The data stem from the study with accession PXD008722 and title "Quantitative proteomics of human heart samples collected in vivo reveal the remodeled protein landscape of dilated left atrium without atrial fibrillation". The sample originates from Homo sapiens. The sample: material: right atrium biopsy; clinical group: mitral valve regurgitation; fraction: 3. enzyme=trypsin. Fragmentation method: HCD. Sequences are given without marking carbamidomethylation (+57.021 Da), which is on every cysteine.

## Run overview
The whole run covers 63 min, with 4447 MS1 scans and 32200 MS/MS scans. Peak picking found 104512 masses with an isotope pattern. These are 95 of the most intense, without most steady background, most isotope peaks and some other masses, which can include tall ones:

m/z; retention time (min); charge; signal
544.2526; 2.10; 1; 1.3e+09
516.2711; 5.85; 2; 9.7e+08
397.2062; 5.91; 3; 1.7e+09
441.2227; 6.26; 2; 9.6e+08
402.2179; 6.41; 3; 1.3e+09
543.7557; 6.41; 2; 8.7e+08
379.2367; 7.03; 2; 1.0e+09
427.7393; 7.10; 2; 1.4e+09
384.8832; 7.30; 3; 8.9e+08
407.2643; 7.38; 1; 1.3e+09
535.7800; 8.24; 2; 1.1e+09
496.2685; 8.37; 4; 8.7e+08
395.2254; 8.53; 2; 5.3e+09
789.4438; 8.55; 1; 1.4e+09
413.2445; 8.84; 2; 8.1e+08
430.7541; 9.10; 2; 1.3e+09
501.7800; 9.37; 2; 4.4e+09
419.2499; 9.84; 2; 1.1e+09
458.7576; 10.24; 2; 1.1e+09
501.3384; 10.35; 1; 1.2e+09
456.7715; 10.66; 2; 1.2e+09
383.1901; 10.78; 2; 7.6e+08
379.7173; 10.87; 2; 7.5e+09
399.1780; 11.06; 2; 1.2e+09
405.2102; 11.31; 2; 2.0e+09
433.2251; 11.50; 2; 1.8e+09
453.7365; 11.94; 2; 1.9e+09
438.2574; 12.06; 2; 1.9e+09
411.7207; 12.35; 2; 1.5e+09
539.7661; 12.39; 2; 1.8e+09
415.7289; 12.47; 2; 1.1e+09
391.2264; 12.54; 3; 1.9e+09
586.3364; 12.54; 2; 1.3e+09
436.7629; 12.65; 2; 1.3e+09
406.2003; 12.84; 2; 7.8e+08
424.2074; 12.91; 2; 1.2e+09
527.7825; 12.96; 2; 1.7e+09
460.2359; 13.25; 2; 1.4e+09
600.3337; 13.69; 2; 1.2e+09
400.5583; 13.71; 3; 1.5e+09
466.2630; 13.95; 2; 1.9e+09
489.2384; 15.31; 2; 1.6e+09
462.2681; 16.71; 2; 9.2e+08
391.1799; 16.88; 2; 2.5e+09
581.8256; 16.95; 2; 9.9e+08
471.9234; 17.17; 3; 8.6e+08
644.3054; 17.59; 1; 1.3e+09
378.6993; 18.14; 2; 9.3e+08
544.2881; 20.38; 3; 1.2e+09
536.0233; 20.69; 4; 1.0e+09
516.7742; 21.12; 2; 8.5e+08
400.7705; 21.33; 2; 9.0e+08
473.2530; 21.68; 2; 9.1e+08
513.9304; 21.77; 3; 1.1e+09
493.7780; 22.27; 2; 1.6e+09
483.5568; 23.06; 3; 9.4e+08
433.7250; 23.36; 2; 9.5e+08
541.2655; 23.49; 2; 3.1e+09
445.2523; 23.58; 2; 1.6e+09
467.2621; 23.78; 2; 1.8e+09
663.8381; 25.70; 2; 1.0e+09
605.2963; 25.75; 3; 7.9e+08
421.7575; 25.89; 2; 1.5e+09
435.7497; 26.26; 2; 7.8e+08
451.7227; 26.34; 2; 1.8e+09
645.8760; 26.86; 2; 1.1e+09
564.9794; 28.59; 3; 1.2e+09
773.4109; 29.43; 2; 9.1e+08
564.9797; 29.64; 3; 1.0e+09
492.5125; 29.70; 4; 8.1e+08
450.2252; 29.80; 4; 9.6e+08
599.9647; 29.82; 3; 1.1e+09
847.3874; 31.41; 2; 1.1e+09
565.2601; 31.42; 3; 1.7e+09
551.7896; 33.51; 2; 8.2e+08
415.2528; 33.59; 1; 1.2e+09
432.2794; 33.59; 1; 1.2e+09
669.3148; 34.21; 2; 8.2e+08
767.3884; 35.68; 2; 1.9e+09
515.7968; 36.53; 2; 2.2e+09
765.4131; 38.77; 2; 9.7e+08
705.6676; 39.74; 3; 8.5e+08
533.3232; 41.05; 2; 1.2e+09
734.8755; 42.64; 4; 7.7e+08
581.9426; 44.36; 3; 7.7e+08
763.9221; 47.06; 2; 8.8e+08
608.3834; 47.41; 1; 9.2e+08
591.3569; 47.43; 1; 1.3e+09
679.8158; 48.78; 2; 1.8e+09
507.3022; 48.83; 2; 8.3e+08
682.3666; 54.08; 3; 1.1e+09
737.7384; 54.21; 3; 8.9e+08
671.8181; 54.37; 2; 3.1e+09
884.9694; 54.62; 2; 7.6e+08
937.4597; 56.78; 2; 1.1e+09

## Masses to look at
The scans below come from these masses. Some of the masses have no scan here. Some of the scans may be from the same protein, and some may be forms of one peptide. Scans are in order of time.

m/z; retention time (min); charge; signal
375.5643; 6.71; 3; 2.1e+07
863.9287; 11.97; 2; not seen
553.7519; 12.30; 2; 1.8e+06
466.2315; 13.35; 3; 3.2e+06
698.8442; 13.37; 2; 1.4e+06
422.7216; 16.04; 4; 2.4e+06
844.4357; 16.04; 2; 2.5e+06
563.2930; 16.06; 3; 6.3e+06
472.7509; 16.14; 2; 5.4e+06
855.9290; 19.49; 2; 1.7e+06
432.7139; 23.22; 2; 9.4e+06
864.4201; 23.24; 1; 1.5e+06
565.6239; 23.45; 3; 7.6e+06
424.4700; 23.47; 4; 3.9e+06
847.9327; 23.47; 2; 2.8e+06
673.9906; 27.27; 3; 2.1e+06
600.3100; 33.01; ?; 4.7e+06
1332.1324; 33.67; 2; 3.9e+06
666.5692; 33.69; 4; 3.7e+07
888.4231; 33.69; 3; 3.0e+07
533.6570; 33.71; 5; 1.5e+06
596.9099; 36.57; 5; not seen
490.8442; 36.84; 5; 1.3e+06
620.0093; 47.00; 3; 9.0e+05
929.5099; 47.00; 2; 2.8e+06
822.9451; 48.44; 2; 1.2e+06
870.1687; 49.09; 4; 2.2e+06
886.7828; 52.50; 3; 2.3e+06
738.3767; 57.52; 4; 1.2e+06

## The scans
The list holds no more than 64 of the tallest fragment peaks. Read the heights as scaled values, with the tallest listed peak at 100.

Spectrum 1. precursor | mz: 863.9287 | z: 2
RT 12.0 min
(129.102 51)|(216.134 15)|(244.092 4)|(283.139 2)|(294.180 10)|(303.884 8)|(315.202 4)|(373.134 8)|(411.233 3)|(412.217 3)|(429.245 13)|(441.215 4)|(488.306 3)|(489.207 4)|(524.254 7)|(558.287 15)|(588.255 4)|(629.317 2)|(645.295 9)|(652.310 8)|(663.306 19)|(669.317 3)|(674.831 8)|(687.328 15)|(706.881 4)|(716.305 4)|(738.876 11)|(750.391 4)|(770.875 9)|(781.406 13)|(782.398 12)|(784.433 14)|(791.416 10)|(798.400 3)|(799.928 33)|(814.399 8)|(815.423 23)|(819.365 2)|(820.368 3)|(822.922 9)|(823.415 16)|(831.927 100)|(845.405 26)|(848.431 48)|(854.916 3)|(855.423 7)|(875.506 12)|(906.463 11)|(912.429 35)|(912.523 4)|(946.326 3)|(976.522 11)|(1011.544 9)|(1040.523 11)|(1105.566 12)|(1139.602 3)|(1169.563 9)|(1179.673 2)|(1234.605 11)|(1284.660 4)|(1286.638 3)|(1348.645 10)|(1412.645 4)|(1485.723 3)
Ion assignments: y_1-H2O 129.102, y_2 294.180, b_3 315.202, int(NEE) 373.134, b_4-H2O 411.233, b_4-NH3 412.217, b_4 429.245, y_3 441.215, y_4-CH4SO 524.254, b_5 558.287, y_4 588.255, y_5-CH4SO 652.310, b_6-H2O 669.317, b_6 687.328, y_5 716.305, y_12-CH4SO++ 738.876, y_12++ 770.875, y_13-CH4SO++ 782.398, b_7-NH3 798.400, y_13++ 814.399, b_7 815.423, prec-CH4SO++ 831.927, y_7-CH4SO 848.431, prec-H2O++ 854.916, y_7 912.429, y_8-CH4SO 976.522, b_9 1011.544, y_8 1040.523, y_9-CH4SO 1105.566, b_10 1139.602, y_9 1169.563, y_10-CH4SO 1234.605, b_11 1286.638, y_11-CH4SO 1348.645, y_11 1412.645
Shortlist:
- VSKNEEKPVQM(+15.99)M(+15.99)FK (almost certain, 99%)
From: Serpin B6 (SERPINB6, P35237)

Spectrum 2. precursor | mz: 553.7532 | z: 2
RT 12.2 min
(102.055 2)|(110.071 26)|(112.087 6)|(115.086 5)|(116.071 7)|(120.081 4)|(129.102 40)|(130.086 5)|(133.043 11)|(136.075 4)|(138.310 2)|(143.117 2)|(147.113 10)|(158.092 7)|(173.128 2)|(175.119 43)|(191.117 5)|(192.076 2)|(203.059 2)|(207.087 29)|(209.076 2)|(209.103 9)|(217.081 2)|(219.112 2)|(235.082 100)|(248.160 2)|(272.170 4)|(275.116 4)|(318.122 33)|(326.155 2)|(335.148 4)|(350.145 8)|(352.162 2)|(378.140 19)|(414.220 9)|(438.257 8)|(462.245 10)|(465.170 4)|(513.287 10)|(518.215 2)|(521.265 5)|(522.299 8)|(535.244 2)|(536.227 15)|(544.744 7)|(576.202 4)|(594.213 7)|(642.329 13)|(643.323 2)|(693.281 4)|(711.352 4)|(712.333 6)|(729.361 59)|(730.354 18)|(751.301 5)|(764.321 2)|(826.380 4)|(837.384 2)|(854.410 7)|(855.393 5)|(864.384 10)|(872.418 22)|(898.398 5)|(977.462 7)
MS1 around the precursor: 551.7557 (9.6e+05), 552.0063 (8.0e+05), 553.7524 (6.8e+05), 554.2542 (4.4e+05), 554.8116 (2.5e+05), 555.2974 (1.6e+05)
Ion assignments: R-NH3 immonium 112.087, C(cam) immonium 133.043, y_1-NH3 158.092, y_1 175.119, y_2-NH3 318.122, b_2-NH3 326.155, y_2 335.148, b_3 414.220, prec-H2O++ 544.744, y_5 693.281, y_6 764.321
Shortlist:
- RWACPTCR (highly likely, 95%)
From: E3 ubiquitin-protein ligase RNF135 (RNF135, Q8IUD6)

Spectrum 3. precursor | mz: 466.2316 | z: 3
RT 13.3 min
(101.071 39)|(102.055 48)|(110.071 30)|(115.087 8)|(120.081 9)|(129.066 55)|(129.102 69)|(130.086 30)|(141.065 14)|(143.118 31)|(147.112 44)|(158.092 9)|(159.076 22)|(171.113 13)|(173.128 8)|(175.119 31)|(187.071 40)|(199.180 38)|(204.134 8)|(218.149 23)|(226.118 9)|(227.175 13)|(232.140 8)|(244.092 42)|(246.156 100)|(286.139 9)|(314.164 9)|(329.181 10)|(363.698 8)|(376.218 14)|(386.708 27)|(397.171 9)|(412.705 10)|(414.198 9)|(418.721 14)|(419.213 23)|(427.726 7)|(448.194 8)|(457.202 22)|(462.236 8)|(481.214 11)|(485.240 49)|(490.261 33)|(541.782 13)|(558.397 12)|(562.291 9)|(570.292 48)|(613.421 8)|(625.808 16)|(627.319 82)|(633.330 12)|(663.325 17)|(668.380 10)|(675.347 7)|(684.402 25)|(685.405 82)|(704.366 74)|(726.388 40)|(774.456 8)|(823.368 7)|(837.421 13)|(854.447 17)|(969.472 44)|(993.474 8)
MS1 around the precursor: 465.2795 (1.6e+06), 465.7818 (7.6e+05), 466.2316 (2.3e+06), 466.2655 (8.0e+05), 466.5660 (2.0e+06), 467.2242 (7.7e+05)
Ion assignments: a_2 101.071, E immonium 102.055, H immonium 110.071, b_2 129.066, y_1-H2O 129.102, y_1-NH3 130.086, int(SA-H2O) 141.065, int(GL-CO) 143.118, y_1 147.112, int(SA) 159.076, int(GL) 171.113, int(GE) 187.071, y_2 218.149, int(DQ) 244.092, int(GLD) 286.139, y_6++ 314.164, y_7++ 363.698, y_4 376.218, int(GLDQ) 414.198, y_8-H2O++ 418.721, y_8-NH3++ 419.213, y_8++ 427.726, y_9++ 485.240, y_5 490.261, y_10++ 541.782, y_11++ 570.292, y_12-H2O++ 625.808, y_6 627.319, y_13++ 663.325, y_7 726.388, y_8-NH3 837.421, y_8 854.447, y_9 969.472
Shortlist:
- AGEGLDQVHNSAAK (almost certain, 99%)
From: Carotenoid-cleaving dioxygenase, mitochondrial (BCO2, Q9BYV7)

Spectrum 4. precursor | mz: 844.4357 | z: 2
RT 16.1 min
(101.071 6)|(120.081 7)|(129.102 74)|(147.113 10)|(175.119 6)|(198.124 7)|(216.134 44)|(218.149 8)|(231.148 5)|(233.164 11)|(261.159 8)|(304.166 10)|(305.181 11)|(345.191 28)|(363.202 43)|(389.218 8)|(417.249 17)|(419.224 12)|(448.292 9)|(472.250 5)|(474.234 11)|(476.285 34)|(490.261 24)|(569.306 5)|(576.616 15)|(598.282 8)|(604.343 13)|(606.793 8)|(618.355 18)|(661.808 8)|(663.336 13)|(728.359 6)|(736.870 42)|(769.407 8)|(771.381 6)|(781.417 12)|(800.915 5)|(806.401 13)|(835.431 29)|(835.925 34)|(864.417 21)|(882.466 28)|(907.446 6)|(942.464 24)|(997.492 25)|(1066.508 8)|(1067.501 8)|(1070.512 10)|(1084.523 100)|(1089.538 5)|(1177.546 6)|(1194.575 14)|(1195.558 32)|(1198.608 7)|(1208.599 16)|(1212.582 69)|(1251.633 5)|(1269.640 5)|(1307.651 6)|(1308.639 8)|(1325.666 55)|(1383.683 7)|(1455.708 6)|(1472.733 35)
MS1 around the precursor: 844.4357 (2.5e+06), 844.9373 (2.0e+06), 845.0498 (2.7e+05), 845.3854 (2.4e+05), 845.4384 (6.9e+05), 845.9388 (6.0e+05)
Ion assignments: Q immonium 101.071, F immonium 120.081, y_1-H2O 129.102, y_1 147.113, b_2-H2O 198.124, b_2 216.134, y_2 218.149, int(FL-CO) 233.164, int(FL) 261.159, y_3 305.181, b_3-H2O 345.191, b_3 363.202, int(FLQ) 389.218, y_4 419.224, a_4 448.292, y_5-H2O 472.250, b_4 476.285, y_5 490.261, y_11-NH3++ 598.282, b_5 604.343, y_11++ 606.793, y_6 618.355, y_12++ 663.336, y_13-NH3++ 728.359, y_13++ 736.870, b_14++ 771.381, y_7 781.417, y_14++ 800.915, b_7 806.401, prec-H2O++ 835.431, prec-NH3++ 835.925, y_8 882.466, b_8 907.446, y_9 997.492, y_10-H2O 1066.508, y_10-NH3 1067.501, b_9 1070.512, y_10 1084.523, y_11-H2O 1194.575, y_11-NH3 1195.558, b_10 1198.608, y_11 1212.582, b_11-H2O 1251.633, b_11 1269.640, y_12-H2O 1307.651, y_12-NH3 1308.639, y_12 1325.666, b_12 1383.683, y_13-NH3 1455.708, y_13 1472.733
Shortlist:
- SKFLQSDTYKANSAK (almost certain, 99%)
From: Carotenoid-cleaving dioxygenase, mitochondrial (BCO2, Q9BYV7)

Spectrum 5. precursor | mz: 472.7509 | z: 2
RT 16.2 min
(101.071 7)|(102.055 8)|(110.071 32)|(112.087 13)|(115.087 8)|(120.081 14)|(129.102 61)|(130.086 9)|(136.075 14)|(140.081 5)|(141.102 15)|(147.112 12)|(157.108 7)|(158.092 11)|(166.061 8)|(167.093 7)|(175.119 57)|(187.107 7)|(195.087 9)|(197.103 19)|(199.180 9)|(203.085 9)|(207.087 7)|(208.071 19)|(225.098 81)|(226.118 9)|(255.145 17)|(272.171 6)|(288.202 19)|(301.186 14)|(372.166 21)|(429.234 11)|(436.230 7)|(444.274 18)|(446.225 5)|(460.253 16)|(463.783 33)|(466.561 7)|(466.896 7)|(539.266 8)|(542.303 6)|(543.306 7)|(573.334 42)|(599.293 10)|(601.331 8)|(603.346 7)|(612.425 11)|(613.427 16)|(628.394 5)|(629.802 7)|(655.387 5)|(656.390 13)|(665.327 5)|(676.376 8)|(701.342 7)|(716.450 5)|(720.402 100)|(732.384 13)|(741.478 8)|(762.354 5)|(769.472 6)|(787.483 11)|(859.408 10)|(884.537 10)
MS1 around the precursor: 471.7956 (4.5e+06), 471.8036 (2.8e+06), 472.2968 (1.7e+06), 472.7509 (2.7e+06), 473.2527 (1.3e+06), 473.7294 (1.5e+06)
Ion assignments: H immonium 110.071, R-NH3 immonium 112.087, F immonium 120.081, y_1-H2O 157.108, y_1-NH3 158.092, y_1 175.119, a_2 197.103, b_2-H2O 207.087, b_2 225.098, y_2-NH3 255.145, y_2 272.171, b_3 372.166, y_7++ 429.234, y_4 460.253, y_5 573.334, y_6 720.402
Shortlist:
- SHFLSTPR (almost certain, 99%)
From: Cardiac-enriched FHL2-interacting protein (CEFIP, Q711Q0)

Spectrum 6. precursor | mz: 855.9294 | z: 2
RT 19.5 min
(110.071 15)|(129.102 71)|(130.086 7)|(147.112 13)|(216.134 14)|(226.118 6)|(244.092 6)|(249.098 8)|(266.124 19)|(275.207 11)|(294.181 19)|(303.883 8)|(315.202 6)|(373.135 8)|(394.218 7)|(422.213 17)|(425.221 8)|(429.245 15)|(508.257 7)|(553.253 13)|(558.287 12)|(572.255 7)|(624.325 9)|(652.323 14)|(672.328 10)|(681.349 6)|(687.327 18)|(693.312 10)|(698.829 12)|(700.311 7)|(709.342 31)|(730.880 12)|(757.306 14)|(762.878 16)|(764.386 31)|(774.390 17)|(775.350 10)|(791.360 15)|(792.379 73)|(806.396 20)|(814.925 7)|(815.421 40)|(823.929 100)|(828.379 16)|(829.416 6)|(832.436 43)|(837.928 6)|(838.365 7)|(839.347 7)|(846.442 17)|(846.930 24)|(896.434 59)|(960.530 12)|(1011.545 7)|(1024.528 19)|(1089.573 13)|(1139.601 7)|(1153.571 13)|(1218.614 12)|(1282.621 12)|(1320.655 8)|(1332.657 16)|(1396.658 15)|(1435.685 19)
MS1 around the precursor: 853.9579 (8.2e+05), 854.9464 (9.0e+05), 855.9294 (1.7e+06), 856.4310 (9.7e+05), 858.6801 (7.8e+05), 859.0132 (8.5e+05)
Compared with scan 1, the neutral mass is about 16.00 Da lighter. The peaks in common include that scan's b_3, b_4, b_5, b_6, b_7, b_9, b_10 and y_2. Shifted by that mass: that scan's y_3 to 425.221, y_4 to 572.255, y_5 to 700.311, y_7 to 896.434, y_8 to 1024.528.
Ion assignments: y_1-H2O 129.102, y_1-NH3 130.086, y_1 147.112, y_2 294.181, b_3 315.202, int(NEE) 373.135, y_3 425.221, b_4 429.245, y_4-CH4SO 508.257, b_5 558.287, y_4 572.255, b_6 687.327, y_11++ 698.829, y_5 700.311, b_12++ 709.342, y_12-CH4SO++ 730.880, y_12++ 762.878, y_13++ 806.396, b_7 815.421, prec-CH4SO++ 823.929, y_7-CH4SO 832.436, prec-H2O++ 846.930, y_7 896.434, y_8-CH4SO 960.530, b_9 1011.545, y_8 1024.528, y_9-CH4SO 1089.573, b_10 1139.601, y_9 1153.571, y_10-CH4SO 1218.614, y_10 1282.621, y_11-CH4SO 1332.657, y_11 1396.658
Shortlist:
- VSKNEEKPVQM(+15.99)MFK (highly likely, 95%)
From: Serpin B6 (SERPINB6, P35237)

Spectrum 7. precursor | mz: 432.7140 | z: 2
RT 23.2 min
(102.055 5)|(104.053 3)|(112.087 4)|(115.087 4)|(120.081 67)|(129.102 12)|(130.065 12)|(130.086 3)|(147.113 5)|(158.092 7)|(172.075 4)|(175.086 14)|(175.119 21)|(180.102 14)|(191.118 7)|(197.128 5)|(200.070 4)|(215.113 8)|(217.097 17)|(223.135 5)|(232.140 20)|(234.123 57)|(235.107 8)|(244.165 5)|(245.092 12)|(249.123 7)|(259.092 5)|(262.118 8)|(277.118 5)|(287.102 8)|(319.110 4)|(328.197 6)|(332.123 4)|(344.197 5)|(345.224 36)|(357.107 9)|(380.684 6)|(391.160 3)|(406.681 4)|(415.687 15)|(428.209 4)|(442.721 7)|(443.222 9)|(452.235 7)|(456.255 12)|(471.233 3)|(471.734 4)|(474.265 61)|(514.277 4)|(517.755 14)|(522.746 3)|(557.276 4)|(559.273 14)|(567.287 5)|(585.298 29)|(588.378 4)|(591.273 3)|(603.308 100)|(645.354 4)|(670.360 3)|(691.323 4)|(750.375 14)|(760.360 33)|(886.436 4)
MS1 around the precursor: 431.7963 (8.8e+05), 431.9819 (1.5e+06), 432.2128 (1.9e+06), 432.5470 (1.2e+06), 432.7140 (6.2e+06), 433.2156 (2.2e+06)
Ion assignments: E immonium 102.055, R-NH3 immonium 112.087, F immonium 120.081, y_1-NH3 158.092, y_1 175.119, y_2-NH3 215.113, y_2 232.140, a_2 234.123, b_2-NH3 245.092, int(FE-CO) 249.123, int(EE) 259.092, b_2 262.118, int(FE) 277.118, y_3-NH3 328.197, y_3 345.224, b_3 391.160, y_4-H2O 456.255, y_4 474.265, y_5-H2O 585.298, y_5 603.308, y_6 750.375
Shortlist:
- NFEELGR (almost certain, 99%)
From: Carotenoid-cleaving dioxygenase, mitochondrial (BCO2, Q9BYV7)

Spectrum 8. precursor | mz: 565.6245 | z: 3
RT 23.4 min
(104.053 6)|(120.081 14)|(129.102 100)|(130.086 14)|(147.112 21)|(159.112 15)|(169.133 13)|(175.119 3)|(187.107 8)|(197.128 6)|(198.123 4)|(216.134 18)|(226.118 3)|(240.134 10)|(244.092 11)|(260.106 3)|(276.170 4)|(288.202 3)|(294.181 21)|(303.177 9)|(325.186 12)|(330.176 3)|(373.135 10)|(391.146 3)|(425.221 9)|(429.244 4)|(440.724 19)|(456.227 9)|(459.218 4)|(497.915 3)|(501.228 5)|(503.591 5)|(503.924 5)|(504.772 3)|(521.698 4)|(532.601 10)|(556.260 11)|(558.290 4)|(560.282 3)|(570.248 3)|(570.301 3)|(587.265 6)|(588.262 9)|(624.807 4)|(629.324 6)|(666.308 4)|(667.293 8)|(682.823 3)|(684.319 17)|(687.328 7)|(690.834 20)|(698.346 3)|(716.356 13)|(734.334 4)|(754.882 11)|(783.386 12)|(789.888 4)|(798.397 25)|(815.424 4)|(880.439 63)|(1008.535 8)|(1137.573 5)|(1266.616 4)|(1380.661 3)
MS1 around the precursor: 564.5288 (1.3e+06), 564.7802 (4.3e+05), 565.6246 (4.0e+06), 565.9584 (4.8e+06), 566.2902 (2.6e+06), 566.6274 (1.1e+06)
Compared with scan 6, this peptide measures about 15.99 Da lighter. Recurring here: scan 6's b_4, b_5, b_6, b_7, y_1, y_2 and y_3. Moved by the same mass: scan 6's y_4 to 556.260, y_5 to 684.319, y_7 to 880.439, y_8 to 1008.535, y_9 to 1137.573.
Ion assignments: M immonium 104.053, F immonium 120.081, y_1-H2O 129.102, y_1-NH3 130.086, y_1 147.112, a_2 159.112, int(PV-CO) 169.133, b_2 187.107, int(PV) 197.128, int(SK-H2O) 198.123, int(SK) 216.134, int(NE) 244.092, int(QM) 260.106, y_2-H2O 276.170, y_2 294.181, int(PVQ) 325.186, int(SKN) 330.176, int(NEE) 373.135, int(QMM) 391.146, y_3 425.221, b_4 429.244, y_7++ 440.724, int(PVQM) 456.227, int(SKNE) 459.218, int(KNEE) 501.228, y_12+++ 503.591, y_12+++ isotope 503.924, y_8++ 504.772, y_13+++ 532.601, y_4 556.260, b_5 558.290, y_9-H2O++ 560.282, b_10++ 570.301, int(PVQMM) 587.265, y_10-H2O++ 624.807, y_5-NH3 667.293, y_5 684.319, b_6 687.328, y_11++ 690.834, int(PVQMMF) 734.334, y_12++ 754.882, y_6 783.386, y_13-NH3++ 789.888, y_13++ 798.397, b_7 815.424, y_7 880.439, y_8 1008.535, y_9 1137.573, y_10 1266.616, y_11 1380.661
Shortlist:
- VSKNEEKPVQMMFK (almost certain, 99%)
From: Serpin B6 (SERPINB6, P35237)

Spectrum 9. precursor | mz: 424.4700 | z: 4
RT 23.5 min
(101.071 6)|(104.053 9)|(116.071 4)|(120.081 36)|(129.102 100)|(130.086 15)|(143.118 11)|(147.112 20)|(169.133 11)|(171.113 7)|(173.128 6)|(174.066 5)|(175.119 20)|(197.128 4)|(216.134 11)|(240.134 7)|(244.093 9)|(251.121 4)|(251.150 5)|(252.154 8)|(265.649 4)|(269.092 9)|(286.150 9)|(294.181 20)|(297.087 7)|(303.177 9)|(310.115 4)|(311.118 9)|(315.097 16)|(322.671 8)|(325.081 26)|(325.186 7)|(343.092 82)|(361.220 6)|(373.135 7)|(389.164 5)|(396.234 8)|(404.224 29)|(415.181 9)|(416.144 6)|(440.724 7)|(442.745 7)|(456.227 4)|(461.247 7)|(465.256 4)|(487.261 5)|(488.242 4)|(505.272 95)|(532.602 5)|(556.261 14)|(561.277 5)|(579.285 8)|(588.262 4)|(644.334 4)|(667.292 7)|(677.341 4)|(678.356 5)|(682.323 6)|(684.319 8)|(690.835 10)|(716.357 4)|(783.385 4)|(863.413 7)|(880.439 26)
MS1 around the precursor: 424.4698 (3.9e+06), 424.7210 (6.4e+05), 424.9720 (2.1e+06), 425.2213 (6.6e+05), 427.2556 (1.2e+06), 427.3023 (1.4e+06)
Same neutral mass as scan 8, in a different charge state and at about the same time. The peaks in common include that scan's y_2, y_4, y_5, y_6, y_7, y_7++, y_11++ and y_13+++.
Ion assignments: Q immonium 101.071, M immonium 104.053, F immonium 120.081, y_1-H2O 129.102, y_1-NH3 130.086, y_1 147.112, y_2 294.181, int(PVQ) 325.186, int(NEE) 373.135, y_7++ 440.724, int(PVQM) 456.227, y_13+++ 532.602, y_4 556.261, y_5-NH3 667.292, y_11-NH3++ 682.323, y_5 684.319, y_11++ 690.835, y_6 783.385, y_7-NH3 863.413, y_7 880.439
Shortlist:
- VSKNEEKPVQMMFK (almost certain, 99%)
From: Serpin B6 (SERPINB6, P35237)

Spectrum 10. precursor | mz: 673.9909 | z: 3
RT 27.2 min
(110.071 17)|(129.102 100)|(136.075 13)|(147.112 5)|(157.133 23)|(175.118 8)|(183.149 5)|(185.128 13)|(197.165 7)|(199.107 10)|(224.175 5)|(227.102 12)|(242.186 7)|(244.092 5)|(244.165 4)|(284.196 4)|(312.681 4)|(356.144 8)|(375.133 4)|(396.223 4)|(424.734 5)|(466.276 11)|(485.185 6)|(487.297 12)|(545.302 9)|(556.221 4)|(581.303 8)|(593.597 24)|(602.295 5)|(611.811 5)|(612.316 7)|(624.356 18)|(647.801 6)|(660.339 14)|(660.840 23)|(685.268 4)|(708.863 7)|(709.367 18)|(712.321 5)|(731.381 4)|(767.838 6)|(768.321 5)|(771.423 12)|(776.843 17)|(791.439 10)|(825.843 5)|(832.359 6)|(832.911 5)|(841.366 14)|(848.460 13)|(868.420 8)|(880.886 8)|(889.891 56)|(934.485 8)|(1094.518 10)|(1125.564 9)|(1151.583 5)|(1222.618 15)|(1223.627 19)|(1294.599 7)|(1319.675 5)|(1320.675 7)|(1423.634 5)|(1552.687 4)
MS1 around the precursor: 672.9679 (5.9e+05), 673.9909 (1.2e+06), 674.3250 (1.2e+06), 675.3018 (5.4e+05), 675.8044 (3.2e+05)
Ion assignments: H immonium 110.071, y_1-H2O 129.102, Y immonium 136.075, y_1 147.112, b_2-H2O 224.175, b_2 242.186, y_2 244.165, y_5++ 312.681, int(PEE) 356.144, int(PEEE) 485.185, y_4 487.297, int(PEEEA) 556.221, y_14+++ 593.597, y_5 624.356, y_10++ 647.801, int(PEEEAE) 685.268, y_11++ 712.321, y_12-H2O++ 767.838, y_6 771.423, y_12++ 776.843, y_13-H2O++ 832.359, y_13++ 841.366, y_14-H2O++ 880.886, y_14++ 889.891, y_7 934.485, y_8 1094.518, y_10 1294.599, y_11 1423.634, y_12 1552.687
Shortlist:
- KLPEEEAECYFHSRPK (almost certain, 99%)
From: Pyridoxine-5'-phosphate oxidase (PNPO, Q9NVS9)
Looks chimeric with: VKQDMPPPGGYGPIDYKR (3+, m/z 673.34): y_1 175.118, y_3 466.276, y_4 581.303, b_5 602.295, y_6 791.439, y_7 848.460, y_10 1125.564, y_11 1222.618, y_12 1319.675

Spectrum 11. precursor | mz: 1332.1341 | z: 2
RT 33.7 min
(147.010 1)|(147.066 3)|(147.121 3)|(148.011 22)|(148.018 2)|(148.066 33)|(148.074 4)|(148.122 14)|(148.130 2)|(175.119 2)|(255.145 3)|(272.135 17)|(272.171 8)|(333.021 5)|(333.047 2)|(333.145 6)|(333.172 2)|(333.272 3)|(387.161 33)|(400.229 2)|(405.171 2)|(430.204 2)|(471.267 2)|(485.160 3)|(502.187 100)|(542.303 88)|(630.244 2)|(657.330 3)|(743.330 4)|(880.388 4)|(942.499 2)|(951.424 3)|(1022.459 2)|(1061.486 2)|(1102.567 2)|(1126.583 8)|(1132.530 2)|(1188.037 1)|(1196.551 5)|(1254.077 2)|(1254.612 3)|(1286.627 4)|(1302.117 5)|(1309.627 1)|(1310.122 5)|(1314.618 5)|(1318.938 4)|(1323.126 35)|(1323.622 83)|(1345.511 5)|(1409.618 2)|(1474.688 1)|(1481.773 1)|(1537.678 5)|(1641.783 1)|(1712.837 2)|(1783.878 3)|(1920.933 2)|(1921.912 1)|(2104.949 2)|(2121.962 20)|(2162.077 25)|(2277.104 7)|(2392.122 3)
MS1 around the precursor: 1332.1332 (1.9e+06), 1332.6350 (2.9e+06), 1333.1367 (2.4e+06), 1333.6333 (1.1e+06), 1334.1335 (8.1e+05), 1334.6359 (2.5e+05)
Ion assignments: y_1 175.119, y_2-NH3 255.145, b_2 272.135, y_2 272.171, b_3 387.161, y_3 400.229, y_4 471.267, b_4-NH3 485.160, b_4 502.187, y_5 542.303, b_6 630.244, y_6 657.330, b_7 743.330, b_8 880.388, y_9 942.499, b_9 951.424, b_10 1022.459, b_20++ 1061.486, y_11 1126.583, b_22++ 1132.530, b_23-NH3++ 1188.037, b_23++ 1196.551, y_24++ 1254.077, prec-H2O++ 1323.126, prec-NH3++ 1323.622, b_13 1409.618, y_14 1481.773, b_14 1537.678, y_15 1641.783, y_16 1712.837, y_17 1783.878, y_18 1920.933, b_20-NH3 2104.949, b_20 2121.962, y_21 2162.077, y_22 2277.104
Shortlist:
- RDDDGALHAACQVQPSATLDAAQPR (almost certain, 99%)
From: Extracellular superoxide dismutase [Cu-Zn] (SOD3, P08294)

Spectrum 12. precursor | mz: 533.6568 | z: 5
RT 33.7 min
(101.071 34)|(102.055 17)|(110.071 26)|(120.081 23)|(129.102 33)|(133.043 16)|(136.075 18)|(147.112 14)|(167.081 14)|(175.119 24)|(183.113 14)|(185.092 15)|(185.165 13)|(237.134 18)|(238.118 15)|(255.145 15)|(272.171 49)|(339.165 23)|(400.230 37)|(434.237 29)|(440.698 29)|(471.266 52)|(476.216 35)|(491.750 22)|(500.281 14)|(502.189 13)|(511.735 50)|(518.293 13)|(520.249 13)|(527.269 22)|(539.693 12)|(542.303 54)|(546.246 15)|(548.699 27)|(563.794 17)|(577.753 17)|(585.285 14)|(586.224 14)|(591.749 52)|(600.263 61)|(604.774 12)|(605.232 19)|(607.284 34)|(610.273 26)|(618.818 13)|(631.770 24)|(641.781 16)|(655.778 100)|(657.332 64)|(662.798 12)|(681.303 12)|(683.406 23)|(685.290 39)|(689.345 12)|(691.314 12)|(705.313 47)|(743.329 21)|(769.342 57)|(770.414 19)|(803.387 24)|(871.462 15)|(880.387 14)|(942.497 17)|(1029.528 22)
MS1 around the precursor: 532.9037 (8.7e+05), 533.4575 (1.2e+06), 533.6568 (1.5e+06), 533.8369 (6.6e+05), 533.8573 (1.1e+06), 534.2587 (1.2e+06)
Ion assignments: Q immonium 101.071, H immonium 110.071, C(cam) immonium 133.043, int(PS-H2O) 167.081, y_1 175.119, int(PS) 185.092, y_2-NH3 255.145, y_2 272.171, y_3 400.230, b_8++ 440.698, y_4 471.266, b_9++ 476.216, b_4 502.189, b_10++ 511.735, y_5 542.303, y_11++ 563.794, int(PSATLD) 585.285, b_11++ 591.749, y_12-H2O++ 618.818, b_12++ 655.778, y_6 657.332, b_13++ 705.313, b_7 743.329, b_14++ 769.342, y_7 770.414, y_8 871.462, b_8 880.387, y_9 942.497, y_10 1029.528
Shortlist:
- RDDDGALHAACQVQPSATLDAAQPR picked at isotope +1 (almost certain, 99%)
From: Extracellular superoxide dismutase [Cu-Zn] (SOD3, P08294)

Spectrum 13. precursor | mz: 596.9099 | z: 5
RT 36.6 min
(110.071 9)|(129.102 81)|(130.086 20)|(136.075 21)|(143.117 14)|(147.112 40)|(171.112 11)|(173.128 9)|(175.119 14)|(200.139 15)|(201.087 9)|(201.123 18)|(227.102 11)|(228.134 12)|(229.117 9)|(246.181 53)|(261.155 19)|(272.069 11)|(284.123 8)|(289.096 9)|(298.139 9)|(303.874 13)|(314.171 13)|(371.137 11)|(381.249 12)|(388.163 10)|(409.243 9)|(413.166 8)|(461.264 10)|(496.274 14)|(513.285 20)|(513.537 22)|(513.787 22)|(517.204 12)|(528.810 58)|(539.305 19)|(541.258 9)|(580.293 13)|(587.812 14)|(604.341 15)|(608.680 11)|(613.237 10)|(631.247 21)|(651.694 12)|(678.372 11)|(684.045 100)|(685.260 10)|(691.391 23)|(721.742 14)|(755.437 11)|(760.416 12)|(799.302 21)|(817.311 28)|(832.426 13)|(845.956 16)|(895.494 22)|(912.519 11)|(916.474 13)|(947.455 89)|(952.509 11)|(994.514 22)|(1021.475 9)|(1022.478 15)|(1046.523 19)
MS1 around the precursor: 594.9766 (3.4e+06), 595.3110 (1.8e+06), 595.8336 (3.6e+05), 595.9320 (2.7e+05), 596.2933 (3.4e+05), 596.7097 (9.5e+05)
Ion assignments: y_1-H2O 129.102, y_1-NH3 130.086, y_1 147.112, y_2 261.155, b_2-NH3 272.069, int(PEG) 284.123, b_2 289.096, b_3-NH3 371.137, b_3 388.163, int(PEGE) 413.166, y_12+++ 461.264, b_4 517.204, y_9++ 528.810, int(PEGEK) 541.258, y_16+++ 608.680, b_5-H2O 613.237, b_5 631.247, y_17+++ 651.694, y_18+++ 684.045, b_6-NH3 685.260, y_12++ 691.391, y_19+++ 721.742, y_13++ 755.437, b_7-H2O 799.302, b_7 817.311, y_16++ 912.519
Shortlist:
- QCVENADLPEGEKKPIDQRLEGIVNK picked at isotope +1 (almost certain, 99%)
From: 26S proteasome non-ATPase regulatory subunit 1 (PSMD1, Q99460)

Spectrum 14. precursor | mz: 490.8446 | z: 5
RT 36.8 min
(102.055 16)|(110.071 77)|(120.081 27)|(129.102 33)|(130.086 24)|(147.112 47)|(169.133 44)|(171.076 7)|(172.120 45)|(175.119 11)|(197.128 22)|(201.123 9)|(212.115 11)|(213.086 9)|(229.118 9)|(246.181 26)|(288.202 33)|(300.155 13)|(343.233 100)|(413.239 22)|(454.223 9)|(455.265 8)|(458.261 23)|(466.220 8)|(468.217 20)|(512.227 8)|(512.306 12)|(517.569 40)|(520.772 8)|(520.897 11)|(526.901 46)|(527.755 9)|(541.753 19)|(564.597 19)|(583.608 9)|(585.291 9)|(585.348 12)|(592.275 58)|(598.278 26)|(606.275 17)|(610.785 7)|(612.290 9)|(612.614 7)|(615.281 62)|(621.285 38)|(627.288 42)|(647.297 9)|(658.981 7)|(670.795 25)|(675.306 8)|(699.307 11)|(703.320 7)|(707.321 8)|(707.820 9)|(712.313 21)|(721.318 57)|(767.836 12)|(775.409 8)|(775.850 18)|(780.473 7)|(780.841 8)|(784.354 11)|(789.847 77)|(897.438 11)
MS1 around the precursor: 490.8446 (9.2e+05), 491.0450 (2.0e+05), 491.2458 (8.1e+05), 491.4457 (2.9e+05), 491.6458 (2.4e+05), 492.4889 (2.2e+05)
Ion assignments: E immonium 102.055, H immonium 110.071, F immonium 120.081, y_1-H2O 129.102, y_1-NH3 130.086, y_1 147.112, int(PV-CO) 169.133, y_3++ 172.120, int(PV) 197.128, int(SL) 201.123, int(DP) 213.086, int(LD) 229.118, y_2 246.181, y_3 343.233, y_4 458.261, b_8++ 468.217, b_13+++ 526.901, b_9++ 541.753, b_14+++ 564.597, b_15+++ 598.278, b_10++ 606.275, b_16+++ 627.288, b_11++ 670.795, b_18+++ 703.320, b_12-H2O++ 712.313, b_12++ 721.318, b_13-H2O++ 780.841, b_13++ 789.847
Shortlist:
- SYRGDREAFEETHLTSLDPVK (almost certain, 99%)
From: Pyridoxine-5'-phosphate oxidase (PNPO, Q9NVS9)

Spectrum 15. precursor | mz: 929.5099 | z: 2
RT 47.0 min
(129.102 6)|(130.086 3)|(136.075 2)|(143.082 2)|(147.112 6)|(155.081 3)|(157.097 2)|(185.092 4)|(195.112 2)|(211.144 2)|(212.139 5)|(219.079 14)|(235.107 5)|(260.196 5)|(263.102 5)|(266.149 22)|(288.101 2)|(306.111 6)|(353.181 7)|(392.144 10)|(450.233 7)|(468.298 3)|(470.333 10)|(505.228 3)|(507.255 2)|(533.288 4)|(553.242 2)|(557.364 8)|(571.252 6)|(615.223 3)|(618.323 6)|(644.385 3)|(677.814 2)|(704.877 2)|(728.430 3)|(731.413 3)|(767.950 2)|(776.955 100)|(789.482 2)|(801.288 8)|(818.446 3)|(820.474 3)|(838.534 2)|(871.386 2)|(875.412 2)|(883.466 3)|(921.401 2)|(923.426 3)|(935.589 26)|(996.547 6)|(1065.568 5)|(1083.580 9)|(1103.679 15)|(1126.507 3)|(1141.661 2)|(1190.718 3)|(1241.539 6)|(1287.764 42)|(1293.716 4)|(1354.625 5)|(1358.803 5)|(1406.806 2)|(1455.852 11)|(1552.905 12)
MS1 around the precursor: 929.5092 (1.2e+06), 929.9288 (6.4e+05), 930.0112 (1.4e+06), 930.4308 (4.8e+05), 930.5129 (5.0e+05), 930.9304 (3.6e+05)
Ion assignments: y_1-H2O 129.102, y_1-NH3 130.086, y_1 147.112, b_2-CH4SO 155.081, int(SP-CO) 157.097, int(SP) 185.092, int(PP) 195.112, int(PI) 211.144, b_2 219.079, y_2 260.196, int(PPA) 266.149, b_3-H2O 288.101, b_3 306.111, int(ASPP) 353.181, int(PPAPS) 450.233, y_9++ 468.298, y_4 470.333, b_6-CH4SO 507.255, b_6-H2O 553.242, y_5 557.364, b_6 571.252, y_13++ 644.385, y_15++ 728.430, y_16-H2O++ 767.950, y_16++ 776.955, y_17++ 820.474, y_8 838.534, b_10 923.426, y_9 935.589, y_11 1103.679, y_12 1190.718, y_13 1287.764, y_14 1358.803, y_15 1455.852, y_16 1552.905
Shortlist:
- M(+15.99)ASPPAPSPAPPAISPIIK (almost certain, 99%)
From: Cdc42 effector protein 1 (CDC42EP1, Q00587)
Looks chimeric with: DFEIIDNHDYSYTVK (2+, m/z 929.93): b_2 263.102, b_3 392.144, b_4 505.228, y_7 875.412, y_9 1126.507, y_10 1241.539, y_11 1354.625

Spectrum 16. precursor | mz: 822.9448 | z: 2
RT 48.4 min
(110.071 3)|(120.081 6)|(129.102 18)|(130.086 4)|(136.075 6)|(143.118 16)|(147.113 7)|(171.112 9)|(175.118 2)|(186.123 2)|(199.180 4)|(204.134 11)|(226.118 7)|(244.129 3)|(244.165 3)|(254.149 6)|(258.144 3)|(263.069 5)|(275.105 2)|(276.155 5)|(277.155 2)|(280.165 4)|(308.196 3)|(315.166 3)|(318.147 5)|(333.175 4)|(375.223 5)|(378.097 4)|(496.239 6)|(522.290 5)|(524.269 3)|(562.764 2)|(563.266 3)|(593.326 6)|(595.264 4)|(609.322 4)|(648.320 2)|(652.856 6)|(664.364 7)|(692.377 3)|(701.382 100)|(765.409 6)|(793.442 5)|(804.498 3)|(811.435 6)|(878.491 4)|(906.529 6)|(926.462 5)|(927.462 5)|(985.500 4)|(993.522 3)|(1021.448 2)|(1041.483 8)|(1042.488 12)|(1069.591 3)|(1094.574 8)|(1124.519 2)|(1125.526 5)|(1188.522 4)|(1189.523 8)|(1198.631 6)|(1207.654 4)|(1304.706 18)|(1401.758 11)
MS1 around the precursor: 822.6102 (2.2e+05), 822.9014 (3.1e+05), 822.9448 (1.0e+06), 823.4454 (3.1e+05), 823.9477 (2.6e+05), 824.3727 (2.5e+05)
Ion assignments: y_1-H2O 129.102, y_1-NH3 130.086, Y immonium 136.075, int(IG-CO) 143.118, y_1 147.113, int(IG) 171.112, y_2-H2O 186.123, y_2 204.134, b_2-H2O 226.118, b_2 244.129, int(LY) 277.155, int(PPL) 308.196, y_3-H2O 315.166, y_3 333.175, y_4 496.239, int(PPLTD) 524.269, y_5 609.322, y_12++ 652.856, y_13-H2O++ 692.377, y_13++ 701.382, y_7 765.409, y_8 878.491, y_9 993.522, y_10 1094.574, y_11 1207.654, y_12 1304.706, y_13 1401.758
Shortlist:
- DKPPLTDIGVLYEGK (almost certain, 99%)
From: DENN domain-containing protein 4C (DENND4C, Q5VZ89)

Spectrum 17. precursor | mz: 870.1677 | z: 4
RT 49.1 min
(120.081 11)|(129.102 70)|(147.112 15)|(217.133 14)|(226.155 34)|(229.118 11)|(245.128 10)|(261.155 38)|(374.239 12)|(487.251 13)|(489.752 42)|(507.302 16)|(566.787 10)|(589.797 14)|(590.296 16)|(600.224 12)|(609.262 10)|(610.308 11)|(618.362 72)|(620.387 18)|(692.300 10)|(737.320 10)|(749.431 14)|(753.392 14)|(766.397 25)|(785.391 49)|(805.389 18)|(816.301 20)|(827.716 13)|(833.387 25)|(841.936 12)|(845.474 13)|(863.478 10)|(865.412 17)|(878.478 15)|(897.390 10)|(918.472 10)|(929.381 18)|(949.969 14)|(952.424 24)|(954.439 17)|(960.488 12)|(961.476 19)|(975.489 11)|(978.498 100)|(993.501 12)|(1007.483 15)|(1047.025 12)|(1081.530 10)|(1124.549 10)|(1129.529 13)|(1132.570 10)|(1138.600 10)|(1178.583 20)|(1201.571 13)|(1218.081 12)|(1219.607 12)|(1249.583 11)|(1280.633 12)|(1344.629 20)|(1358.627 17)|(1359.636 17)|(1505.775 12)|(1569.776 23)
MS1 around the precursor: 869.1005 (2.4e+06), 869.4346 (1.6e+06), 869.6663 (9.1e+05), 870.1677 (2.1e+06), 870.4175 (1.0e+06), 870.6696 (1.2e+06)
Ion assignments: F immonium 120.081, y_1-H2O 129.102, y_1 147.112, int(PF-CO) 217.133, int(PK) 226.155, int(DI) 229.118, int(PF) 245.128, y_2 261.155, y_3 374.239, b_8++ 489.752, b_4 507.302, b_10++ 566.787, int(PGSNED) 600.224, b_11++ 610.308, y_5 618.362, b_5 620.387, b_6 749.431, y_13-CH4SO++ 753.392, y_13++ 785.391, y_22+++ 833.387, y_14++ 841.936, b_7 863.478, prec-NH3++++ 865.412, y_7 878.478, b_16++ 897.390, y_16++ 949.969, b_8-H2O 960.488, b_8-NH3 961.476, y_8-H2O 975.489, b_8 978.498, y_8 993.501, y_17++ 1007.483, y_9 1124.549, b_10 1132.570, b_11 1219.607, y_22++ 1249.583, y_11-CH4SO 1280.633, y_11 1344.629, y_13-CH4SO 1505.775, y_13 1569.776
Shortlist:
- IKQHLENDPGSNEDTDIPKGYMDLM(+15.99)PFINK picked at isotope +2 (almost certain, 98%)
From: Thioredoxin-like protein 1 (TXNL1, O43396)

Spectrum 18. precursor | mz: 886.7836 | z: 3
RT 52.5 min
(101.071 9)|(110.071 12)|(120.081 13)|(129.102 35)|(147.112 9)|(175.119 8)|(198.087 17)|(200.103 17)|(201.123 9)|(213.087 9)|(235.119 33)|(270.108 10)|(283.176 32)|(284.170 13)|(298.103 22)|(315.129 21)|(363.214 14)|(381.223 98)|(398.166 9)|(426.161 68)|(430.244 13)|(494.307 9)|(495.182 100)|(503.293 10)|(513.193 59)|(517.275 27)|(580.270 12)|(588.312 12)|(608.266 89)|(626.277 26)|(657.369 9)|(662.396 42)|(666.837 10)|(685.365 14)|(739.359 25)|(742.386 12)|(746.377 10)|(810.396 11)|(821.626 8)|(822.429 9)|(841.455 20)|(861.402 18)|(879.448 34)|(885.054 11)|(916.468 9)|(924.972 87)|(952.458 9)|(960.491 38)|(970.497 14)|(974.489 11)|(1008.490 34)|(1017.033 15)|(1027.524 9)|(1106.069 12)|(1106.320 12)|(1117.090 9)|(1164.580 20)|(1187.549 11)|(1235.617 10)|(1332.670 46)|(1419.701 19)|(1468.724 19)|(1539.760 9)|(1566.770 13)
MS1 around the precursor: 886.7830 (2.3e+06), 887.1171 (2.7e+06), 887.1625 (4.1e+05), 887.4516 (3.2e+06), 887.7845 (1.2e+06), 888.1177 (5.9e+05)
Ion assignments: Q immonium 101.071, H immonium 110.071, F immonium 120.081, y_1-H2O 129.102, y_1 147.112, int(AQ) 200.103, int(SL) 201.123, int(PH) 235.119, a_3 270.108, y_5++ 283.176, y_2 284.170, b_3 298.103, int(DAQ) 315.129, y_3-H2O 363.214, y_3 381.223, a_4 398.166, b_4 426.161, int(PGKF) 430.244, y_4 494.307, b_5-H2O 495.182, b_5 513.193, int(PGKFS) 517.275, b_6-H2O 608.266, b_6 626.277, y_6 662.396, y_13++ 666.837, b_7 739.359, b_8 810.396, y_7 822.429, y_8 879.448, y_18++ 924.972, y_19++ 960.491, y_9 1008.490, y_20++ 1017.033, y_22++ 1117.090, y_11 1164.580, y_12 1235.617, y_13 1332.670, y_14 1419.701, y_15 1566.770
Shortlist:
- (-17.03)-QDAQSLLAPGKFSPAGVEGCPALPHK (almost certain, 99%)
From: Alpha-aminoadipic semialdehyde synthase, mitochondrial (AASS, Q9UDR5)

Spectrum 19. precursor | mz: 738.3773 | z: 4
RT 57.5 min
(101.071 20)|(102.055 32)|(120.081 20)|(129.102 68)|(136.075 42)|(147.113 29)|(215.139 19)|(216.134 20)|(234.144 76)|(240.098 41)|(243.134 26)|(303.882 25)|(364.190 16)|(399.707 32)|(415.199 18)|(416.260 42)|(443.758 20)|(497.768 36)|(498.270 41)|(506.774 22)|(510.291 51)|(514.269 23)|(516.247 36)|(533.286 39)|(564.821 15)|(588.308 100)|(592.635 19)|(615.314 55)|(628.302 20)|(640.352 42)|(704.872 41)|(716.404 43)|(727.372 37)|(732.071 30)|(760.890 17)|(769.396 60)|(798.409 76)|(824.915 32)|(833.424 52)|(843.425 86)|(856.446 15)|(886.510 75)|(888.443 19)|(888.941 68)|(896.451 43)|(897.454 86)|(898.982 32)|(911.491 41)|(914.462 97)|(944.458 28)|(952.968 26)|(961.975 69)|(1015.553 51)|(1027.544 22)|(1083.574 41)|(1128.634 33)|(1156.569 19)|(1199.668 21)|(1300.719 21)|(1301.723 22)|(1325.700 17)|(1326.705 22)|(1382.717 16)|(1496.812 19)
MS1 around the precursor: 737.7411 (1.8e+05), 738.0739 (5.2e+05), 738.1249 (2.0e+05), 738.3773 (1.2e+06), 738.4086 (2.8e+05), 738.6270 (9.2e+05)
Ion assignments: Q immonium 101.071, E immonium 102.055, y_1-H2O 129.102, Y immonium 136.075, y_1 147.113, int(LT) 215.139, y_2-H2O 216.134, y_2 234.144, int(LE) 243.134, int(PM(+15.99)GI) 415.199, y_4 510.291, int(PM(+15.99)GIV) 514.269, b_5 516.247, b_6 615.314, y_11++ 640.352, y_12++ 704.872, y_13++ 769.396, y_14-NH3++ 824.915, y_14++ 833.424, b_8 843.425, y_15-H2O++ 888.443, y_15-NH3++ 888.941, b_9-H2O 896.451, y_15++ 897.454, b_9 914.462, y_16-H2O++ 952.968, y_16++ 961.975, b_10 1027.544
Shortlist:
- TPM(+15.99)GIVLDALEQQEEGINRLTDYISK picked at isotope +1 (highly likely, 95%)
From: PRA1 family protein 3 (ARL6IP5, O75915)

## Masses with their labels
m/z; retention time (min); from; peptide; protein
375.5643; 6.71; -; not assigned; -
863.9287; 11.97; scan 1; VSKNEEKPVQM(+15.99)M(+15.99)FK; SERPINB6
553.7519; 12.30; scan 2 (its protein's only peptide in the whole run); RWACPTCR; RNF135 (rests on one peptide)
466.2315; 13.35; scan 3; AGEGLDQVHNSAAK; BCO2
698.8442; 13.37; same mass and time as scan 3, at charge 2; AGEGLDQVHNSAAK; BCO2
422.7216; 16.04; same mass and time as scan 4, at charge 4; SKFLQSDTYKANSAK; BCO2
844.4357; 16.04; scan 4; SKFLQSDTYKANSAK; BCO2
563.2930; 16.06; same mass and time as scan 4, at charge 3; SKFLQSDTYKANSAK; BCO2
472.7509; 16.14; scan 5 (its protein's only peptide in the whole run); SHFLSTPR; CEFIP (rests on one peptide)
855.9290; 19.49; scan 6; VSKNEEKPVQM(+15.99)MFK; SERPINB6
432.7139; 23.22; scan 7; NFEELGR; BCO2
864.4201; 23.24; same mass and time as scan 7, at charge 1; NFEELGR; BCO2
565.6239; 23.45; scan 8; VSKNEEKPVQMMFK; SERPINB6
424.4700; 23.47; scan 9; VSKNEEKPVQMMFK; SERPINB6
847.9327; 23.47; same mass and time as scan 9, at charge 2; VSKNEEKPVQMMFK; SERPINB6
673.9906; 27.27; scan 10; KLPEEEAECYFHSRPK; PNPO
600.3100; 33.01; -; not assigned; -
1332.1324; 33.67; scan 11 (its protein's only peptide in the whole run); RDDDGALHAACQVQPSATLDAAQPR; SOD3 (rests on one peptide)
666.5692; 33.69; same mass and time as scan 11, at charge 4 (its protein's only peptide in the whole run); RDDDGALHAACQVQPSATLDAAQPR; SOD3 (rests on one peptide)
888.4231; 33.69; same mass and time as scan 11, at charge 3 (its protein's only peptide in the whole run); RDDDGALHAACQVQPSATLDAAQPR; SOD3 (rests on one peptide)
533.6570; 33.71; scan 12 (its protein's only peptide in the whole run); RDDDGALHAACQVQPSATLDAAQPR picked at isotope +1; SOD3 (rests on one peptide)
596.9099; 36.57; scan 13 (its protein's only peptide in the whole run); QCVENADLPEGEKKPIDQRLEGIVNK picked at isotope +1; PSMD1 (rests on one peptide)
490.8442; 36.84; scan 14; SYRGDREAFEETHLTSLDPVK; PNPO
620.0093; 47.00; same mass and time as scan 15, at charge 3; M(+15.99)ASPPAPSPAPPAISPIIK; CDC42EP1
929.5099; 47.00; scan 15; M(+15.99)ASPPAPSPAPPAISPIIK; CDC42EP1
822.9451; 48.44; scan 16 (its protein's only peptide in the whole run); DKPPLTDIGVLYEGK; DENND4C (rests on one peptide)
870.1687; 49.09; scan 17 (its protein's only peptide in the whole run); IKQHLENDPGSNEDTDIPKGYMDLM(+15.99)PFINK picked at isotope +2; TXNL1 (rests on one peptide)
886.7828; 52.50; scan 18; (-17.03)-QDAQSLLAPGKFSPAGVEGCPALPHK; AASS
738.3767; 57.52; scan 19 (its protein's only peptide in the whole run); TPM(+15.99)GIVLDALEQQEEGINRLTDYISK picked at isotope +1; ARL6IP5 (rests on one peptide)

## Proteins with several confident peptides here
- Scans 3, 4 and 7: 3 peptides of Carotenoid-cleaving dioxygenase, mitochondrial (BCO2, Q9BYV7). These scans cover residues 123-137, 392-405 and 555-561 of its 579 residues.
- Scans 10 and 14: 2 peptides of Pyridoxine-5'-phosphate oxidase (PNPO, Q9NVS9). These scans cover residues 40-60 and 148-163 of its 261 residues.